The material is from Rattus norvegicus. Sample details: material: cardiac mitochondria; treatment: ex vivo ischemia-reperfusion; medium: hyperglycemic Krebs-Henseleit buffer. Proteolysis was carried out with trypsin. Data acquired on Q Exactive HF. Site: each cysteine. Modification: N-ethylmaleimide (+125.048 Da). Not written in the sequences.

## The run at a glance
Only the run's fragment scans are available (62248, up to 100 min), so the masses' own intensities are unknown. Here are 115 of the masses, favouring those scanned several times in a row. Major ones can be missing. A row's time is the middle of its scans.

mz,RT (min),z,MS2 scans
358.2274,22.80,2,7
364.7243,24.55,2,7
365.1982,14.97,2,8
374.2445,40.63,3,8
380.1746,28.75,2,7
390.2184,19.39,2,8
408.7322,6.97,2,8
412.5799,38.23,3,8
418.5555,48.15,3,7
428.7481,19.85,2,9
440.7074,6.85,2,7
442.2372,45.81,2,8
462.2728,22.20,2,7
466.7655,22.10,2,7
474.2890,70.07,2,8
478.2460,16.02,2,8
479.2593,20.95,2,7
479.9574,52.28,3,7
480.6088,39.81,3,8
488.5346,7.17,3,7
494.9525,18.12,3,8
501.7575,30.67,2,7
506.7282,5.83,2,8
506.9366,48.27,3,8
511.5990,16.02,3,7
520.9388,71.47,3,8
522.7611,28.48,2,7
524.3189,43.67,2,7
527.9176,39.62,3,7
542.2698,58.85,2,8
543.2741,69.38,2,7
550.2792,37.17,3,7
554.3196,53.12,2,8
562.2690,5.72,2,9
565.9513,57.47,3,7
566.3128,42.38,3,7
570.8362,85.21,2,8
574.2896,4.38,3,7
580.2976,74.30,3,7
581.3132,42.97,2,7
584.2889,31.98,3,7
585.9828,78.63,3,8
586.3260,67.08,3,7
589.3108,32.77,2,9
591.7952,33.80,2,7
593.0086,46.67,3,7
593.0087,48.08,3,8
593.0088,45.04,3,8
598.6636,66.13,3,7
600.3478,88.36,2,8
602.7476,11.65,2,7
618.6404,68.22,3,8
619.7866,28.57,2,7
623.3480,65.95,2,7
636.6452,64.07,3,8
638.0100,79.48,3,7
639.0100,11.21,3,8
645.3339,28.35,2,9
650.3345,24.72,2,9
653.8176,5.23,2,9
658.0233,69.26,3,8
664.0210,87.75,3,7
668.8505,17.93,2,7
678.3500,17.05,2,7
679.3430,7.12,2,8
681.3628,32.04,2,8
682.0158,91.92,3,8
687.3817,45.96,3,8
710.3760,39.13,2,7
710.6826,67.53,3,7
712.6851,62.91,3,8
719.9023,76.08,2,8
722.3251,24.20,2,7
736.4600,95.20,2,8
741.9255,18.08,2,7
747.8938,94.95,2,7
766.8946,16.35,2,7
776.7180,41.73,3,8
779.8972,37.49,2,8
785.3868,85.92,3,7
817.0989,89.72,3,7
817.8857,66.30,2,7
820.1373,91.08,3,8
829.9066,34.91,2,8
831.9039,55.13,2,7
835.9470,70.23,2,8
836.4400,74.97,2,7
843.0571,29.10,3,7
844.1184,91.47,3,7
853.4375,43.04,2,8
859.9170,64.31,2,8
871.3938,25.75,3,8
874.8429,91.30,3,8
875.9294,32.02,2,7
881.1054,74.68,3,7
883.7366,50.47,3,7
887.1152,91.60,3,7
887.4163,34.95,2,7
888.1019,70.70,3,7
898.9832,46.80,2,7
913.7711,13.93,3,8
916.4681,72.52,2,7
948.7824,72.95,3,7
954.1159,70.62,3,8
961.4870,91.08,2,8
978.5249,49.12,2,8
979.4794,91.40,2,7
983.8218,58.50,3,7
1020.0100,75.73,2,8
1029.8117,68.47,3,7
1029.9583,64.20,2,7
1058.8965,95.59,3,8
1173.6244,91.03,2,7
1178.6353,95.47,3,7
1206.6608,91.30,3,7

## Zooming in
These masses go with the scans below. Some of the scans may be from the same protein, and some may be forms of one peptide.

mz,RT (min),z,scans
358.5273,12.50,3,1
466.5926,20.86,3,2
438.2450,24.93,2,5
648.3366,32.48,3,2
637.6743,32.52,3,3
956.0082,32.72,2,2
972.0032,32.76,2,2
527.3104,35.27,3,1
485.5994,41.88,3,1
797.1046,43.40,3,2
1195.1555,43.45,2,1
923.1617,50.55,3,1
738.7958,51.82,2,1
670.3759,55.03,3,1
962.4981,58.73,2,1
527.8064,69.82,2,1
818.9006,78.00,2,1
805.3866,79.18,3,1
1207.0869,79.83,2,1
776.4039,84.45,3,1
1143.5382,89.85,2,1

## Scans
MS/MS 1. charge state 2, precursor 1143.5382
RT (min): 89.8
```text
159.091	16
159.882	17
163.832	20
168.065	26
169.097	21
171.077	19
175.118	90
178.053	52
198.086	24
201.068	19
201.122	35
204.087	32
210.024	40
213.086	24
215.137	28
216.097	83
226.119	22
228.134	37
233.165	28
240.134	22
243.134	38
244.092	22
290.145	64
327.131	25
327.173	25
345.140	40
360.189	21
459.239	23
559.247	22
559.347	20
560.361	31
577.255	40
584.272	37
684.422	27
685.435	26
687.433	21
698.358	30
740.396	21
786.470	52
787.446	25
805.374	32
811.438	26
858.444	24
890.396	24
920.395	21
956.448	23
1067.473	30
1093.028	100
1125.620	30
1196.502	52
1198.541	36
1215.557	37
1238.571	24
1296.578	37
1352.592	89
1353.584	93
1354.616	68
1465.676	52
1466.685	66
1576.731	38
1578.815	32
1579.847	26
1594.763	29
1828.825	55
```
Identified fragments: y1+ +R (175.118), y2+ +D (290.145), y5+ +TAD (577.255), y7+ +EV (805.374), y8+ +D (920.395), y10+ +EF (1196.502), y12+ +GV (1352.592), y13+ +L (1465.676), b2+ +NT (216.097), b3+ +E (345.140), y5-H2O+ (559.247), b2-H2O+ (198.086), b3-H2O+ (327.131), y12+ iso1 (1353.584), y13+ iso1 (1466.685)
Best hit: NTEISFQLGVEFDEVTADDR selected as M+1
Confidence in the match: 90%
Also possible: NTEISFQ[+0.9840]LGVEFDEVTADDR [10%]
Source protein: Fatty acid-binding protein, heart (Fabp3, P07483)

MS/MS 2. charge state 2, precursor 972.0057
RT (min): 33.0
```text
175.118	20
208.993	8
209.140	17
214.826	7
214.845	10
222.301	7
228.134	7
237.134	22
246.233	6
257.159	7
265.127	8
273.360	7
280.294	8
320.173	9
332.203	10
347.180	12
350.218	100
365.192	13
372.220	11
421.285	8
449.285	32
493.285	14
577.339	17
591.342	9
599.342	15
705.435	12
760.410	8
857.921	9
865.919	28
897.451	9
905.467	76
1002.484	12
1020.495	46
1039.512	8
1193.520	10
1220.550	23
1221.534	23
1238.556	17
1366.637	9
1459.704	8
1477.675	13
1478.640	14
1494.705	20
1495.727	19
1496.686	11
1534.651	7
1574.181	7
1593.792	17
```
Identified fragments: y1+ +R (175.118), y5+ (591.342), y8+ +GQE (905.467), y9+ +D (1020.495), y10+ +W[+31.9898] (1238.556), y11+ +K (1366.637), y12+ +Q (1494.705), y13+ +V (1593.792), y14++ +H (865.919), b3+ +LVH (350.218), b4+ +V (449.285), b5+ +Q (577.339), b6+ +K (705.435), y3-NH3+ (372.220), y9-H2O+ (1002.484), y10-H2O+ (1220.550), y10-NH3+ (1221.534), y12-NH3+ (1477.675), b3-H2O+ (332.203), int VH-CO (209.140), int VQ (228.134), int VH (237.134), int QK (257.159), int HVQ (365.192), int HVQK (493.285)
Best hit: LVHVQKW[+31.9898]DGQETTLTR
Confidence in the match: 90%
Also possible: none in contention
Source protein: Fatty acid-binding protein, heart (Fabp3, P07483)

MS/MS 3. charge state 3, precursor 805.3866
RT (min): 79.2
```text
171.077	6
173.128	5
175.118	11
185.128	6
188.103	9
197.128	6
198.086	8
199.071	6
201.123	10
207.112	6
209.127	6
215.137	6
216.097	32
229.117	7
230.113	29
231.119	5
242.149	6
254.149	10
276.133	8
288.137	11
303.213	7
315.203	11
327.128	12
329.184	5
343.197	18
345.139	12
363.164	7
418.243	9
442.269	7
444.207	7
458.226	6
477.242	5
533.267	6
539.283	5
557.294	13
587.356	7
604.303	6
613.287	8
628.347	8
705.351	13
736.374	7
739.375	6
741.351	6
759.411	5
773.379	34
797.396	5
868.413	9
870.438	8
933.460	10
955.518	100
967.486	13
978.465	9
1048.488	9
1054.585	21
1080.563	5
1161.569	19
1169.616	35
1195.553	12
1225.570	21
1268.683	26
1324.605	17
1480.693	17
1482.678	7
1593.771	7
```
Identified fragments: y2+ +RK (303.213), y3+ +D (418.243), y4+ +D (533.267), y5+ +A (604.303), y6+ +T (705.351), y9+ +DEV (1048.488), y10+ +F (1195.553), y11+ +E (1324.605), y14+ +LGV (1593.771), y14++ (797.396), y17++ +SFQ (978.465), b2+ +NT (216.097), b3+ +E (345.139), b4+ +I (458.226), b8+ (933.460), b13+ (1480.693), b2-H2O+ (198.086), b2-NH3+ (199.071), b3-H2O+ (327.128), a2+ (188.103), int SFQ (363.164)
Best hit: NTEISFQLGVEFDEVTADDRK selected as M+1
Confidence in the match: 90%
Also possible: none in contention
Source protein: Fatty acid-binding protein, heart (Fabp3, P07483)

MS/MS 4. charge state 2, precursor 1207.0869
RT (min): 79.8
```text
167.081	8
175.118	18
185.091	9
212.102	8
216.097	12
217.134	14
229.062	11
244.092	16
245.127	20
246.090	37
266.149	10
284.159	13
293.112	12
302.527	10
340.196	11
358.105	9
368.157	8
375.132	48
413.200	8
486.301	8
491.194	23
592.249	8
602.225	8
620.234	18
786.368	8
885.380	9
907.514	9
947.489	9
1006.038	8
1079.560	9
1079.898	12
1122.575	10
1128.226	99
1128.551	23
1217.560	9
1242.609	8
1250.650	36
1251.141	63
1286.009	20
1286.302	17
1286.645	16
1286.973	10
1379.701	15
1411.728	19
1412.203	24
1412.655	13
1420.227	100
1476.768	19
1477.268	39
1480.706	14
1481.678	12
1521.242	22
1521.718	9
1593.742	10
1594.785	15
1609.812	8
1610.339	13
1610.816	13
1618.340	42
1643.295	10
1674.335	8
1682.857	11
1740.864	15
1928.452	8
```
Identified fragments: b2+ +NT (216.097), b13+ (1480.706)
Best hit: NTEISFQLGVEFDEVTADDRK
Confidence in the match: 60%
Also possible: WM[+15.9949]QLGAFYPFSRNHNTIGTR selected as M+1 [15%]
Source protein: Fatty acid-binding protein, heart (Fabp3, P07483), if the peptide is right

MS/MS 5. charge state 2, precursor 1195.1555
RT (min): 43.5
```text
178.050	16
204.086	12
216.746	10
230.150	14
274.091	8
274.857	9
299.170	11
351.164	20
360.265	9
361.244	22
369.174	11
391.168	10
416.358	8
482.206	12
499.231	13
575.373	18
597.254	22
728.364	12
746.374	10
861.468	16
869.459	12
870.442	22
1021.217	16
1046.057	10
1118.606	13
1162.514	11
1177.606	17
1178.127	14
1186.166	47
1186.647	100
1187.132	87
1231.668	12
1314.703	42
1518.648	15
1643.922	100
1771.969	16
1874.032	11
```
Identified fragments: y3+ +TIK (361.244), y5+ +TI (575.373), y8+ +NGD (861.468), y10+ +EK (1118.606), y11+ +I (1231.668), y15+ (1643.922), y19++ (1046.057), b3+ +QVA (299.170), b7+ (746.374), b4-NH3+ (369.174), b5-H2O+ (499.231), b7-H2O+ (728.364), p-H2O++ (1186.166), p-NH3++ (1186.647), int TK (230.150)
Best hit: QVASMTKPTTIIEKNGDTITIK
Confidence in the match: 90%
Also possible: none in contention
Source protein: Fatty acid-binding protein, heart (Fabp3, P07483)

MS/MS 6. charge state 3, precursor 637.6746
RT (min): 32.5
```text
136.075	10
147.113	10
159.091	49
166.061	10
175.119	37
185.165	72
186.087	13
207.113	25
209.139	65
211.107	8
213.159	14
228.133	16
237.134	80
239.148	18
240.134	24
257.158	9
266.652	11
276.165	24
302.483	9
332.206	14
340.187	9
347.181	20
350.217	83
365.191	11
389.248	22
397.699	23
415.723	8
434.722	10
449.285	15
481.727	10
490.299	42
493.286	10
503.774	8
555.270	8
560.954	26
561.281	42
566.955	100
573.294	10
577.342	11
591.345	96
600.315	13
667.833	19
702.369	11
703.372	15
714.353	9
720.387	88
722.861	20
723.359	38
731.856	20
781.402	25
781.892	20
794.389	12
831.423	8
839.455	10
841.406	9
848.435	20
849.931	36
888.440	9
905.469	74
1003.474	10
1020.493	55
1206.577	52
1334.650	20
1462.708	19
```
Compared with scan 2, the neutral mass is about 31.99 Da lighter. Shared peaks include that scan's b3+, b4+, b5+, y1+, y5+, y8+ and y9+. Shifted by that mass, divided by the ion's charge: scan 2's y10+ to 1206.577, y11+ to 1334.650, y12+ to 1462.708, y14++ to 849.931.
Identified fragments: y1+ +R (175.119), y2+ +T (276.165), y3+ +L (389.248), y4+ +T (490.299), y5+ +T (591.345), y6+ +E (720.387), y7+ +Q (848.435), y8+ +G (905.469), y9+ +D (1020.493), y10+ +W (1206.577), y11+ +K (1334.650), y11++ (667.833), y12+ +Q (1462.708), y12++ (731.856), y13++ +V (781.402), y14++ +H (849.931), y14+++ (566.955), b2+ +LV (213.159), b3+ +H (350.217), b4+ +V (449.285), b5+ +Q (577.342), b8++ +KWD (503.774), y6-H2O+ (702.369), y6-NH3+ (703.372), y7-NH3+ (831.423), y7-H2O++ (415.723), y8-NH3+ (888.440), y9-NH3+ (1003.474), y12-H2O++ (722.861), y12-NH3++ (723.359), y14-NH3++ (841.406), b3-H2O+ (332.206), a2+ (185.165), int GQ (186.087), int VH-CO (209.139), int VQ (228.133), int VH (237.134), int QK (257.158), int HVQ (365.191), int HVQK (493.286), imm W (159.091)
Best hit: LVHVQKWDGQETTLTR
Confidence in the match: 99%
Also possible: none in contention
Source protein: Fatty acid-binding protein, heart (Fabp3, P07483)

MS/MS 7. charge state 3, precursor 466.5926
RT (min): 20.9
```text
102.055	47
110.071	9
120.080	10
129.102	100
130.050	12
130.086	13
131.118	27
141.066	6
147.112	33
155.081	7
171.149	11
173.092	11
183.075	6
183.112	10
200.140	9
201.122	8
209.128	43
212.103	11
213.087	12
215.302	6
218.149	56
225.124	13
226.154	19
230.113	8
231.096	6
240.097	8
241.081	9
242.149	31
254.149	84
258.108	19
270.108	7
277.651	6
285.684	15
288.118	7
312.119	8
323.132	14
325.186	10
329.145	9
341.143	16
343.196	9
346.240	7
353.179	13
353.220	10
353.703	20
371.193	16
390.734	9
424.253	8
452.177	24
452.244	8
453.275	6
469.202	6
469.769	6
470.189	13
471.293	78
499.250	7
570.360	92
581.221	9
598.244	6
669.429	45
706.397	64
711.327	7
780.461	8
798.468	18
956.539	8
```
Identified fragments: none
Best hit: no peptide assigned

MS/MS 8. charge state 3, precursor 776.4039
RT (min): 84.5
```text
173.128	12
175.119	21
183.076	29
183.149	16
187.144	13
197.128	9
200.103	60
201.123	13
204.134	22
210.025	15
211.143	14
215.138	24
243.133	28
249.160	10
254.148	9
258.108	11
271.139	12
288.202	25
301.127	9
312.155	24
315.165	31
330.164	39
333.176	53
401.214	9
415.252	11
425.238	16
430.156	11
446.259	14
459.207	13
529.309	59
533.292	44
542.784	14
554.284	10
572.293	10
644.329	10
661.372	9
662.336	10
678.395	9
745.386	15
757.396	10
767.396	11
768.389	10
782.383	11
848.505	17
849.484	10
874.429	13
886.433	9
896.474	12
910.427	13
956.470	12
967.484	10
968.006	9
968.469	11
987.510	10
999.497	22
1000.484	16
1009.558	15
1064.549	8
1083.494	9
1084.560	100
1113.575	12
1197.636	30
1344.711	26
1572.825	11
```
Identified fragments: y4+ (529.309), y5+ +D (644.329), y6+ +T (745.386), y7+ +E (874.429), y8+ +L (987.510), y9+ +P (1084.560), y9++ (542.784), y10+ +L (1197.636), y11+ +F (1344.711), y18++ (1064.549), b2+ +AQ (200.103), b3+ +A (271.139), b2-NH3+ (183.076), int AEG (258.108), int LETD (459.207)
Best hit: AQAEGLWNLFLPLETDPERK
Confidence in the match: 99%
Also possible: none in contention
Source protein: Acyl-CoA dehydrogenase family, member 10 (Acad10, A0ABZ3NNP8)

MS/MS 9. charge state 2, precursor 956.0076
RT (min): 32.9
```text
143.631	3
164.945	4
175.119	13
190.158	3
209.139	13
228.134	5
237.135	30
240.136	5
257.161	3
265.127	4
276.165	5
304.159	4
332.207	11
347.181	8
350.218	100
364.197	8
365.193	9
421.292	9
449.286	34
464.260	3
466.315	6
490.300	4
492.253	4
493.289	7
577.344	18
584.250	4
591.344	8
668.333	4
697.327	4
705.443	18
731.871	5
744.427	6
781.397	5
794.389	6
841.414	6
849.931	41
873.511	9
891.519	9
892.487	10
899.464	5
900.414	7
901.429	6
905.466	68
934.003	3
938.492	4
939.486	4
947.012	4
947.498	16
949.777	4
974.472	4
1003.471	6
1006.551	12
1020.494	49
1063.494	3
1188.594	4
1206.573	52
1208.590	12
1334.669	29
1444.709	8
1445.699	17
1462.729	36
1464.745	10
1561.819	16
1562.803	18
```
Same neutral mass as scan 6, at another charge and at about the same time. Recurring here: that scan's y8+, y9+, y10+, y11+, y12+, y12++, y13++ and y14++.
Identified fragments: y1+ +R (175.119), y2+ +T (276.165), y4+ +TL (490.300), y5+ +T (591.344), y8+ +GQE (905.466), y9+ +D (1020.494), y10+ +W (1206.573), y11+ +K (1334.669), y12+ +Q (1462.729), y12++ (731.871), y13++ +V (781.397), y14++ +H (849.931), y15++ +V (899.464), b3+ +LVH (350.218), b4+ +V (449.286), b5+ +Q (577.344), b6+ +K (705.443), b7+ +W (891.519), b8+ +D (1006.551), y9-NH3+ (1003.471), y12-H2O+ (1444.709), y12-NH3+ (1445.699), y14-NH3++ (841.414), b3-H2O+ (332.207), b7-H2O+ (873.511), a4+ (421.292), p-NH3++ (947.498), int VH-CO (209.139), int VQ (228.134), int VH (237.135), int QK (257.161), int HVQ (365.193), int VHVQ (464.260), int HVQK (493.289)
Best hit: LVHVQKWDGQETTLTR
Confidence in the match: 99%
Also possible: none in contention
Source protein: Fatty acid-binding protein, heart (Fabp3, P07483)

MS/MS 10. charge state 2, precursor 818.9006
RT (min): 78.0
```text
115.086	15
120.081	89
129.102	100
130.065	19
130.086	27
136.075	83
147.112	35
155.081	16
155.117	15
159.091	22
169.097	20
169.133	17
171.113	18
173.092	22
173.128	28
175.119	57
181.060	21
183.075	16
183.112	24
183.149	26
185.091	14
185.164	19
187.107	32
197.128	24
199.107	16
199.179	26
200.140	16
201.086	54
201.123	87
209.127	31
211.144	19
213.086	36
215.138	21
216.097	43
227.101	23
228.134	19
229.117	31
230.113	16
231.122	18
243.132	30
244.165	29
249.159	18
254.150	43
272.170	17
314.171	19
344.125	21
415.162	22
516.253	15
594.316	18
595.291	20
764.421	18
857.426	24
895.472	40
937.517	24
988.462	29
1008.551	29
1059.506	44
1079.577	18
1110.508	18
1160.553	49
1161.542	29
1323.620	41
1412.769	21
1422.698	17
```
Identified fragments: y1+ +R (175.119), y3+ +LC (516.253), y6+ +NQV (857.426), y7+ +M (988.462), y8+ +A (1059.506), y9+ +T (1160.553), y10+ +Y (1323.620), b2+ +EA (201.086), b3+ +I (314.171), b2-H2O+ (183.075), a2+ (173.092), imm Y (136.075)
Best hit: EAIYTAMNQVLCR
Confidence in the match: 90%
Also possible: none in contention
Source protein: Acyl-CoA dehydrogenase family, member 10 (Acad10, A0ABZ3NNP8)

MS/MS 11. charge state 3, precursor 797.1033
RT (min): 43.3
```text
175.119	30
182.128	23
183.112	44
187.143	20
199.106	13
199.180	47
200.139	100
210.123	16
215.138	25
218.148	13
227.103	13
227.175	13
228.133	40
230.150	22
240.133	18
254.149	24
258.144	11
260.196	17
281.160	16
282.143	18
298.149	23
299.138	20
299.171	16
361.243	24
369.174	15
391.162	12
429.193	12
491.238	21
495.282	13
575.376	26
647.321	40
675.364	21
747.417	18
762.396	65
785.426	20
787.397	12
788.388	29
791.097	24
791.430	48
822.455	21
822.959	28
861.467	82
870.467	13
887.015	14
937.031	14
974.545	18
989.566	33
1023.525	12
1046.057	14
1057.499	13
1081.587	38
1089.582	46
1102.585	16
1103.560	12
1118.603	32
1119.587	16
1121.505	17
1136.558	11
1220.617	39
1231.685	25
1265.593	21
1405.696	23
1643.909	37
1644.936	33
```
Same neutral mass as scan 5, at another charge and at about the same time. The peaks in common include that scan's b3+, y3+, y5+, y8+, y10+, y11+, y15+ and y19++.
Identified fragments: y2+ +IK (260.196), y3+ +T (361.243), y5+ +TI (575.376), y7+ +GD (747.417), y8+ +N (861.467), y9+ +K (989.566), y9++ (495.282), y10+ +E (1118.603), y11+ +I (1231.685), y15+ (1643.909), y15++ (822.455), y17++ +TK (937.031), y19++ +SM (1046.057), y20++ +A (1081.587), b2+ +QV (228.133), b3+ +A (299.171), b2-H2O+ (210.123), b3-H2O+ (281.160), b3-NH3+ (282.143), b4-NH3+ (369.174), a2+ (200.139), p-H2O+++ (791.097), p-NH3+++ (791.430), int TI-CO (187.143), int PT (199.106), int II-CO (199.180), int TI (215.138), int II (227.175), int TK (230.150), int EK-H2O (240.133), int EK (258.144), int ASMT (391.162), y15++ iso1 (822.959)
Best hit: QVASMTKPTTIIEKNGDTITIK
Confidence in the match: 99%
Also possible: none in contention
Source protein: Fatty acid-binding protein, heart (Fabp3, P07483)

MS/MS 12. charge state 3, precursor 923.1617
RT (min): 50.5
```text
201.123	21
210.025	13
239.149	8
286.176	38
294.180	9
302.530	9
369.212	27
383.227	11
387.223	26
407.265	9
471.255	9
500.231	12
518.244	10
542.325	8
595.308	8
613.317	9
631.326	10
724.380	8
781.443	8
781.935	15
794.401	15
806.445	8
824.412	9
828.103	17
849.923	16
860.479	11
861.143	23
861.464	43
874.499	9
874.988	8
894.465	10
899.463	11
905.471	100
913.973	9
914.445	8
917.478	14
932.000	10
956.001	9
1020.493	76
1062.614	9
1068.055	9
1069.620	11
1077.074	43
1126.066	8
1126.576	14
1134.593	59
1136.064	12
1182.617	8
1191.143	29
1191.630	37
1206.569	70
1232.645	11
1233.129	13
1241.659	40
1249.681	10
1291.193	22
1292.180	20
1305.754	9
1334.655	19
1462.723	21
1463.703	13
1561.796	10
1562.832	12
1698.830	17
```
Relative to scan 6, the neutral mass is about 856.46 Da heavier. The peaks in common include that scan's y8+, y9+, y10+, y11+, y12+ and y14++. Moved by the same mass, divided by the ion's charge: that scan's b2+ to 1069.620 (b11+ here), b4+ to 1305.754 (b13+ here), b8++ to 932.000 (b17++ here).
Identified fragments: y8+ (905.471), y9+ +D (1020.493), y10+ +W (1206.569), y11+ +K (1334.655), y12+ +Q (1462.723), y13+ +V (1561.796), y14+ +H (1698.830), y14++ (849.923), y15++ +V (899.463), y16++ +L (956.001), y19++ +GGK (1077.074), y20++ +D (1134.593), y21++ +L (1191.143), y22++ +T (1241.659), y22+++ (828.103), y23++ +V (1291.193), b3+ +SVV (286.176), b4+ +T (387.223), b11+ (1069.620), b13+ +HV (1305.754), b15++ +QK (781.443), b16++ +W (874.499), b17++ +D (932.000), y19-H2O++ (1068.055), y20-NH3++ (1126.066), y21-NH3++ (1182.617), y22-H2O++ (1232.645), y22-NH3++ (1233.129), b4-H2O+ (369.212), p-NH3+++ (917.478), int VT (201.123), y20-NH3++ iso1 (1126.576)
Best hit: SVVTLDGGKLVHVQKWDGQETTLTR
Confidence in the match: 99%
Also possible: none in contention
Source protein: Fatty acid-binding protein, heart (Fabp3, P07483)

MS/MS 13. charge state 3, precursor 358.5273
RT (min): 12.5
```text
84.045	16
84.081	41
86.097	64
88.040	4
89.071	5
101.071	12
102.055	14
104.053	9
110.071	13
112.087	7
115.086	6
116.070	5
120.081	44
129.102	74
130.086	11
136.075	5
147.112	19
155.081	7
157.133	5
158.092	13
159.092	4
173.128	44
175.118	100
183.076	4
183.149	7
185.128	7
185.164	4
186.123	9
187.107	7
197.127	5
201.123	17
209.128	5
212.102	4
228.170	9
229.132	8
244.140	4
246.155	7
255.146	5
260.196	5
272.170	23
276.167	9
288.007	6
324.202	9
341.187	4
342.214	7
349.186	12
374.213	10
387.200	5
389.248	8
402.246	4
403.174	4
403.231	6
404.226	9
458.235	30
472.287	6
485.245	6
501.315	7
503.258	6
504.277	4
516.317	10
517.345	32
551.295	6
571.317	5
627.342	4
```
Identified fragments: y1+ +R (175.118), y2+ +A (246.155), y3+ +Q (374.213), y4+ +E (503.258), b2+ +SR (244.140), b4+ +VD (458.235), b5+ +I (571.317), y1-NH3+ (158.092), y2-NH3+ (229.132), y4-H2O+ (485.245), imm E-H2O (84.045), imm L/I (86.097), imm D (88.040), imm Q (101.071), imm E (102.055), imm R-NH3 (112.087)
Best hit: SRVDIEQAR
Confidence in the match: 99%
Also possible: none in contention
Source protein: Acyl-CoA dehydrogenase family, member 10 (Acad10, A0ABZ3NNP8)

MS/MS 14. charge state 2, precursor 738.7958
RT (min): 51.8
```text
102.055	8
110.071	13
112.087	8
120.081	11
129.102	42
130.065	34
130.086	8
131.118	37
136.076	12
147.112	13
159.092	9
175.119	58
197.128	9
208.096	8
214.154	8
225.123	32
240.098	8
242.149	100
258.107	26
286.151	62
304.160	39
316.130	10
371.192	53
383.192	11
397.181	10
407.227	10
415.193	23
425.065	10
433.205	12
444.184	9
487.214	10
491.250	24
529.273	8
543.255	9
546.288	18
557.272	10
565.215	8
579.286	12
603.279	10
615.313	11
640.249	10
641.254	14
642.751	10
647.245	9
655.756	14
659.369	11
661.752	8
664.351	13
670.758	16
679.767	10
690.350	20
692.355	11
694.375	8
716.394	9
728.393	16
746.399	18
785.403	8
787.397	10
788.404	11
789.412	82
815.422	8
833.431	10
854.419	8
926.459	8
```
Identified fragments: none
Best hit: no reliable match

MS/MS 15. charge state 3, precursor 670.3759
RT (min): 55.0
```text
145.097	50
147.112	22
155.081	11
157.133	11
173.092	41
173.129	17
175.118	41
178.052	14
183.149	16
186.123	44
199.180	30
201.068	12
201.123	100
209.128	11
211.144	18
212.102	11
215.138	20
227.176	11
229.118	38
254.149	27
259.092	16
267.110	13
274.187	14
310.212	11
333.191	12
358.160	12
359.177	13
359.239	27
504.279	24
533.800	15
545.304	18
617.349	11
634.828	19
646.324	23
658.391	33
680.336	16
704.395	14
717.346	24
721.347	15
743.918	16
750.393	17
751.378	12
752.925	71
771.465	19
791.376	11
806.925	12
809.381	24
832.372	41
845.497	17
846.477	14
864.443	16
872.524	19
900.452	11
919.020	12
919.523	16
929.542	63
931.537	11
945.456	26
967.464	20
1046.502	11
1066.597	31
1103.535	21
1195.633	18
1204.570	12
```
Identified fragments: y1+ +R (175.118), y3+ +IA (359.239), y5+ +AD (545.304), y6+ +L (658.391), y7+ +I (771.465), y8+ +T (872.524), y9+ +G (929.542), y10+ +H (1066.597), y10++ (533.800), y11+ +E (1195.633), y13++ +LV (704.395), y14++ +P (752.925), y16++ +GK (845.497), y17++ +F (919.020), b2+ +TA (173.092), y14-H2O++ (743.918), b2-H2O+ (155.081), b4-H2O+ (359.177), a2+ (145.097), int PLV (310.212), int FGK (333.191), y17++ iso1 (919.523)
Best hit: TAFGKPLVEHGTILADIAR
Confidence in the match: 99%
Also possible: none in contention
Source protein: Acyl-CoA dehydrogenase family, member 10 (Acad10, A0ABZ3NNP8)

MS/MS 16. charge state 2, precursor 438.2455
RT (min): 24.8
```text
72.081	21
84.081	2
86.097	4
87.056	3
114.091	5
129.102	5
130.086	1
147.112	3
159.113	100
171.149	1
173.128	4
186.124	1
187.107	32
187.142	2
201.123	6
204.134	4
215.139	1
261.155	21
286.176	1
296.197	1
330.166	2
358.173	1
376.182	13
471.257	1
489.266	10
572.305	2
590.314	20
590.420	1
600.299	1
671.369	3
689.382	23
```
Identified fragments: y1+ +K (147.112), y2+ +G (204.134), y3+ +G (261.155), y4+ +D (376.182), y5+ +L (489.266), y6+ +T (590.314), y7+ +V (689.382), b2+ +SV (187.107), b3+ +V (286.176), y1-H2O+ (129.102), y1-NH3+ (130.086), y2-H2O+ (186.124), y4-H2O+ (358.173), y5-H2O+ (471.257), y6-H2O+ (572.305), y7-H2O+ (671.369), a2+ (159.113), int VT-CO (173.128), int TL-CO (187.142), int VT (201.123), int TL (215.139), int TLD (330.166), imm V (72.081), imm K-NH3 (84.081), imm L/I (86.097)
Best hit: SVVTLDGGK
Confidence in the match: 99%
Also possible: none in contention
Source protein: Fatty acid-binding protein, heart (Fabp3, P07483)

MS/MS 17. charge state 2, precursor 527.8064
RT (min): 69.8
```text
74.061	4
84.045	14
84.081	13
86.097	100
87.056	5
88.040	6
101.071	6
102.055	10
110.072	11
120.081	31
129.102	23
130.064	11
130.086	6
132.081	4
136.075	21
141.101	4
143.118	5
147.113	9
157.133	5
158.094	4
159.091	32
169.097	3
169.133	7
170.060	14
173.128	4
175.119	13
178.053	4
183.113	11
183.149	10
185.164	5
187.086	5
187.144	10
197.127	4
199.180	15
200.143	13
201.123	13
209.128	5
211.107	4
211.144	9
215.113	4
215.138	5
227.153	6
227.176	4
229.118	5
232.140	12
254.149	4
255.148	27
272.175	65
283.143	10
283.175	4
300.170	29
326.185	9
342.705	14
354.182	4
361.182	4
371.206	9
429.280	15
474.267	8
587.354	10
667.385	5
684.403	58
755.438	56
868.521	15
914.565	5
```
Identified fragments: y1+ +R (175.119), y2+ +G (232.140), y3+ +E (361.182), y4+ +L (474.267), y5+ +L (587.354), y6+ +P (684.403), y6++ (342.705), y7+ +A (755.438), y8+ +L (868.521), b2+ +WL (300.170), b3+ +A (371.206), y1-NH3+ (158.094), y2-NH3+ (215.113), a2+ (272.175), int AP-CO (141.101), int AP (169.097), int PL-CO (183.149), int LL-CO (199.180), int PL (211.144), int LL (227.176), imm E-H2O (84.045), imm L/I (86.097), imm E (102.055), imm W (159.091)
Best hit: WLAPLLEGR
Confidence in the match: 99%
Also possible: none in contention
Source protein: Acyl-CoA dehydrogenase family, member 10 (Acad10, A0ABZ3NNP8)

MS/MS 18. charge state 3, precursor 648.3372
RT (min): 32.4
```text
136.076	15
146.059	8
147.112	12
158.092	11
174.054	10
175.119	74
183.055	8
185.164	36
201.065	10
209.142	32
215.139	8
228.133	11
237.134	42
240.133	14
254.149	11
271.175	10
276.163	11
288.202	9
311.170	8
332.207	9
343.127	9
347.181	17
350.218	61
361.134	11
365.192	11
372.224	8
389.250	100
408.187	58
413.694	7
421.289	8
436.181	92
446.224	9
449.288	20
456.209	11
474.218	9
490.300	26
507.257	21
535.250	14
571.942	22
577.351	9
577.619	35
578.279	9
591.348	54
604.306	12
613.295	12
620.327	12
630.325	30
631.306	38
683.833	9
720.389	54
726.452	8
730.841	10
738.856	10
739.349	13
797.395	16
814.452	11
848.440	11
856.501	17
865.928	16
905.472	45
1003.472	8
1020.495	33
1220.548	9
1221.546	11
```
Same neutral mass as scan 2, at another charge. Shared peaks include scan 2's b3+, b4+, b5+, y1+, y5+, y8+, y9+ and y14++.
Identified fragments: y1+ +R (175.119), y2+ +T (276.163), y3+ +L (389.250), y4+ +T (490.300), y5+ +T (591.348), y6+ +E (720.389), y7+ +Q (848.440), y8+ +G (905.472), y9+ +D (1020.495), y11++ +KW[+31.9898] (683.833), y13++ +VQ (797.395), y14++ +H (865.928), y14+++ (577.619), b3+ +LVH (350.218), b4+ +V (449.288), b5+ +Q (577.351), y1-NH3+ (158.092), y3-NH3+ (372.224), y9-NH3+ (1003.472), y10-H2O+ (1220.548), y10-NH3+ (1221.546), y12-H2O++ (738.856), y12-NH3++ (739.349), b3-H2O+ (332.207), a2+ (185.164), a4+ (421.289), int VH-CO (209.142), int TL (215.139), int VQ (228.133), int VH (237.134), int HVQ (365.192)
Best hit: LVHVQKW[+31.9898]DGQETTLTR
Confidence in the match: 90%
Also possible: none in contention
Source protein: Fatty acid-binding protein, heart (Fabp3, P07483)

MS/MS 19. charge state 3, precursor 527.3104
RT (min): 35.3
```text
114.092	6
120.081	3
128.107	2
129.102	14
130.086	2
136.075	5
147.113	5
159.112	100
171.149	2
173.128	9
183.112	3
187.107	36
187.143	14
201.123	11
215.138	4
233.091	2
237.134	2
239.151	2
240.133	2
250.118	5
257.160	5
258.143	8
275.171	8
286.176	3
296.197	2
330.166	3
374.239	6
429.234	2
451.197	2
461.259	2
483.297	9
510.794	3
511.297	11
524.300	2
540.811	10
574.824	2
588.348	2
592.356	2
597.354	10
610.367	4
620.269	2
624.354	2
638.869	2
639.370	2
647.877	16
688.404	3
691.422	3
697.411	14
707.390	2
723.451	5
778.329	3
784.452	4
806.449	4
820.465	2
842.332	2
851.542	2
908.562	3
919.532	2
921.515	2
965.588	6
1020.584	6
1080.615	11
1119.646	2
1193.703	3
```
Relative to scan 16, this peptide measures about 704.43 Da heavier. The peaks in common include scan 16's b2+, b3+ and y1+. Moved by the same mass: that scan's y2+ to 908.562 (y8+ here), y3+ to 965.588 (y9+ here), y4+ to 1080.615 (y10+ here), y5+ to 1193.703 (y11+ here).
Identified fragments: y1+ +K (147.113), y2+ +Q (275.171), y3+ +V (374.239), y4+ +H (511.297), y5+ +V (610.367), y6+ +L (723.451), y7+ +K (851.542), y8+ +G (908.562), y9+ +G (965.588), y9++ (483.297), y10+ +D (1080.615), y10++ (540.811), y11+ +L (1193.703), y11++ (597.354), y12++ +T (647.877), y13++ +V (697.411), b2+ +SV (187.107), b3+ +V (286.176), y1-H2O+ (129.102), y1-NH3+ (130.086), y2-H2O+ (257.160), y2-NH3+ (258.143), y11-H2O++ (588.348), y12-H2O++ (638.869), y13-H2O++ (688.404), a2+ (159.112), int VT-CO (173.128), int VT-H2O (183.112), int TL-CO (187.143), int VT (201.123), int TL (215.138), int VH (237.134), int TLD (330.166), int VTLD (429.234), y12-H2O++ iso1 (639.370)
Best hit: SVVTLDGGKLVHVQK
Confidence in the match: 99%
Also possible: none in contention
Source protein: Fatty acid-binding protein, heart (Fabp3, P07483)

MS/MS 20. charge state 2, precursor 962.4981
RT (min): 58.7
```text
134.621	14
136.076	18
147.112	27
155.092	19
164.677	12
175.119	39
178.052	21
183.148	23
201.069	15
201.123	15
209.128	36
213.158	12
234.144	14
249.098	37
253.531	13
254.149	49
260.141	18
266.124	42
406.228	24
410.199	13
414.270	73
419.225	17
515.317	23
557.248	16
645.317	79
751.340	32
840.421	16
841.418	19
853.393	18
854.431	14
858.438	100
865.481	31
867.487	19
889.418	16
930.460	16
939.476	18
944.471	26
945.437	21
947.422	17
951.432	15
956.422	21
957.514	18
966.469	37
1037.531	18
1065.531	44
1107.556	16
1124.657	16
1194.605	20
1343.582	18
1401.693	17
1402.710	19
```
Identified fragments: y1+ +K (147.112), y4+ +PGI (414.270), y5+ +T (515.317), y8+ +PMD (858.438), y9+ +V (957.514), b2+ +HQ (266.124), b7+ (853.393), b8+ +L (966.469), y8-H2O+ (840.421), y8-NH3+ (841.418), b2-NH3+ (249.098)
Best hit: HQQQSMLLVPMDTPGIK selected as M+1
Confidence in the match: 90%
Also possible: none in contention
Source protein: Acyl-CoA dehydrogenase family, member 10 (Acad10, A0ABZ3NNP8)

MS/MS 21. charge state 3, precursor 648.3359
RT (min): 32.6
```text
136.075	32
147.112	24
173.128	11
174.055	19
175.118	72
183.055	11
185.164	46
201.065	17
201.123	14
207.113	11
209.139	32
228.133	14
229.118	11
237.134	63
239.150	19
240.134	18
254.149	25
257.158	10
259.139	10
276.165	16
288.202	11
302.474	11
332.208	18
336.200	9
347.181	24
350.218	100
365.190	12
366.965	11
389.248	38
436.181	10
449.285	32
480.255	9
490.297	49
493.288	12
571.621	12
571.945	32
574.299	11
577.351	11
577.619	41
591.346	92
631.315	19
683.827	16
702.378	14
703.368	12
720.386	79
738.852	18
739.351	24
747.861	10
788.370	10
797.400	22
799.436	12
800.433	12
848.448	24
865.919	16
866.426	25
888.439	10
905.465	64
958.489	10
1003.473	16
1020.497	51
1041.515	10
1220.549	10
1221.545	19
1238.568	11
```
Same precursor as scan 18 and at about the same time. Shared peaks include scan 18's y6+, y7+, y8+, y9+, y11++, y13++, y14++ and y14+++.
Identified fragments: y1+ +R (175.118), y2+ +T (276.165), y3+ +L (389.248), y4+ +T (490.297), y5+ +T (591.346), y6+ +E (720.386), y7+ +Q (848.448), y8+ +G (905.465), y9+ +D (1020.497), y10+ +W[+31.9898] (1238.568), y11++ +K (683.827), y12++ +Q (747.861), y13++ +V (797.400), y14++ +H (865.919), y14+++ (577.619), b3+ +LVH (350.218), b4+ +V (449.285), b5+ +Q (577.351), y2-NH3+ (259.139), y6-H2O+ (702.378), y6-NH3+ (703.368), y8-NH3+ (888.439), y9-NH3+ (1003.473), y10-H2O+ (1220.549), y10-NH3+ (1221.545), y12-H2O++ (738.852), y12-NH3++ (739.351), b3-H2O+ (332.208), a2+ (185.164), int VH-CO (209.139), int VQ (228.133), int VH (237.134), int QK (257.158), int VHV (336.200), int HVQ (365.190), int HVQK (493.288), int VQKW[+31.9898] (574.299), y14++ iso1 (866.426)
Best hit: LVHVQKW[+31.9898]DGQETTLTR
Confidence in the match: 90%
Also possible: none in contention
Source protein: Fatty acid-binding protein, heart (Fabp3, P07483)

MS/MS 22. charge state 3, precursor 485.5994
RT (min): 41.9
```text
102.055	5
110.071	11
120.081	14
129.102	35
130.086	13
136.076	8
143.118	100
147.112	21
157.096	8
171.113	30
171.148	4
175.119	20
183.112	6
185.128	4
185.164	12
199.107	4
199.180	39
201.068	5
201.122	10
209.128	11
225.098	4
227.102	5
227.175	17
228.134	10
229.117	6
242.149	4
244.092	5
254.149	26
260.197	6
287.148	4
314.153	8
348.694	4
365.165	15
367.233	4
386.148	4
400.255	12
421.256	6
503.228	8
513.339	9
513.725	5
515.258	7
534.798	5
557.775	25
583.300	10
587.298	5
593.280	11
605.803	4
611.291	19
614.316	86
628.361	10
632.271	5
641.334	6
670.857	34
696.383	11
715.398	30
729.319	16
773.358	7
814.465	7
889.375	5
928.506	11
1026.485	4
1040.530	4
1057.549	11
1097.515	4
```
Identified fragments: y1+ +K (147.112), y3++ +NR (209.128), y9+ (1057.549), b2+ +AV (171.113), b3+ +A (242.149), y1-H2O+ (129.102), y1-NH3+ (130.086), y9-NH3+ (1040.530), a2+ (143.118), int VAG (228.134), imm H (110.071)
Best hit: AVAGVMITASHNRK
Confidence in the match: 60%
Also possible: none in contention
Source protein: RCG40012, isoform CRA_a (Pgm2l1, A6I6M0), if the peptide is right
Probable second peptide in the scan: FRGYSIPECQK, 3+, precursor 484.90. Ions: y3+ (503.228), b5+ (611.291), y4+ (632.271), y5+ (729.319)

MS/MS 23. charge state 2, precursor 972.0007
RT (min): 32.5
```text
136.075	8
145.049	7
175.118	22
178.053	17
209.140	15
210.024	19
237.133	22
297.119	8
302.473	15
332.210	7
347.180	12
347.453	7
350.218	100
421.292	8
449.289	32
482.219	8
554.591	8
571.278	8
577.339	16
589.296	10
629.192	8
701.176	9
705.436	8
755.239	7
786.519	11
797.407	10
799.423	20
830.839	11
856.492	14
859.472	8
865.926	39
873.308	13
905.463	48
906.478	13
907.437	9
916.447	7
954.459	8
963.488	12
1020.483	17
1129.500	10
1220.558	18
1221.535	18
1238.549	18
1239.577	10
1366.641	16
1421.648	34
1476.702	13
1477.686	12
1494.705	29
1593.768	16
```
The same neutral mass as scan 21, in a different charge state and at about the same time. Recurring here: that scan's b4+, b5+, y1+, y8+, y9+, y10+, y13++ and y14++.
Identified fragments: y1+ +R (175.118), y8+ (905.463), y9+ +D (1020.483), y10+ +W[+31.9898] (1238.549), y11+ +K (1366.641), y12+ +Q (1494.705), y13+ +V (1593.768), y13++ (797.407), y14++ +H (865.926), b3+ +LVH (350.218), b4+ +V (449.289), b5+ +Q (577.339), b6+ +K (705.436), y10-H2O+ (1220.558), y10-NH3+ (1221.535), y12-H2O+ (1476.702), y12-NH3+ (1477.686), b3-H2O+ (332.210), b7-NH3+ (906.478), a4+ (421.292), p-NH3++ (963.488), int VH-CO (209.140), int VH (237.133)
Best hit: LVHVQKW[+31.9898]DGQETTLTR
Confidence in the match: 90%
Also possible: none in contention
Source protein: Fatty acid-binding protein, heart (Fabp3, P07483)

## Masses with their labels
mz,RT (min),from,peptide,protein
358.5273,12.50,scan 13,SRVDIEQAR,Acad10
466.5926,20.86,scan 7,unknown,-
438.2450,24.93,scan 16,SVVTLDGGK,Fabp3
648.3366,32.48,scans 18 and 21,LVHVQKW[+31.9898]DGQETTLTR,Fabp3
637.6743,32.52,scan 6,LVHVQKWDGQETTLTR,Fabp3
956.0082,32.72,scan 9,LVHVQKWDGQETTLTR,Fabp3
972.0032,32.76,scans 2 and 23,LVHVQKW[+31.9898]DGQETTLTR,Fabp3
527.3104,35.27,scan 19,SVVTLDGGKLVHVQK,Fabp3
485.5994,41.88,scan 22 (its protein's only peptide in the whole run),AVAGVMITASHNRK (uncertain),"Pgm2l1, if the peptide is right (rests on one peptide)"
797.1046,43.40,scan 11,QVASMTKPTTIIEKNGDTITIK,Fabp3
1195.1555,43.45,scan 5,QVASMTKPTTIIEKNGDTITIK,Fabp3
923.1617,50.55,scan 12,SVVTLDGGKLVHVQKWDGQETTLTR,Fabp3
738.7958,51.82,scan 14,unknown,-
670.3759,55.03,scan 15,TAFGKPLVEHGTILADIAR,Acad10
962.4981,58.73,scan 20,HQQQSMLLVPMDTPGIK selected as M+1,Acad10
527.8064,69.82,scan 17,WLAPLLEGR,Acad10
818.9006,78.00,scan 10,EAIYTAMNQVLCR,Acad10
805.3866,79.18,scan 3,NTEISFQLGVEFDEVTADDRK selected as M+1,Fabp3
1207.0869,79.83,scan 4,NTEISFQLGVEFDEVTADDRK (uncertain),"Fabp3, if the peptide is right"
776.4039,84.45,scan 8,AQAEGLWNLFLPLETDPERK,Acad10
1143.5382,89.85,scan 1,NTEISFQLGVEFDEVTADDR selected as M+1,Fabp3

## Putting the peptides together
- Scans 1, 2, 3, 5, 6, 9, 11, 12, 16, 18, 19, 21 and 23: 7 peptides of Fatty acid-binding protein, heart (Fabp3, P07483). These scans cover residues 32-53, 60-80 and 83-107 of its 133 residues. Scan 4 may belong here too.
- Scans 8, 10, 13, 15, 17 and 20: 6 peptides of Acyl-CoA dehydrogenase family, member 10 (Acad10, A0ABZ3NNP8). These scans cover residues 385-397, 708-727, 779-787, 851-867 and 944-971 of its 1100 residues.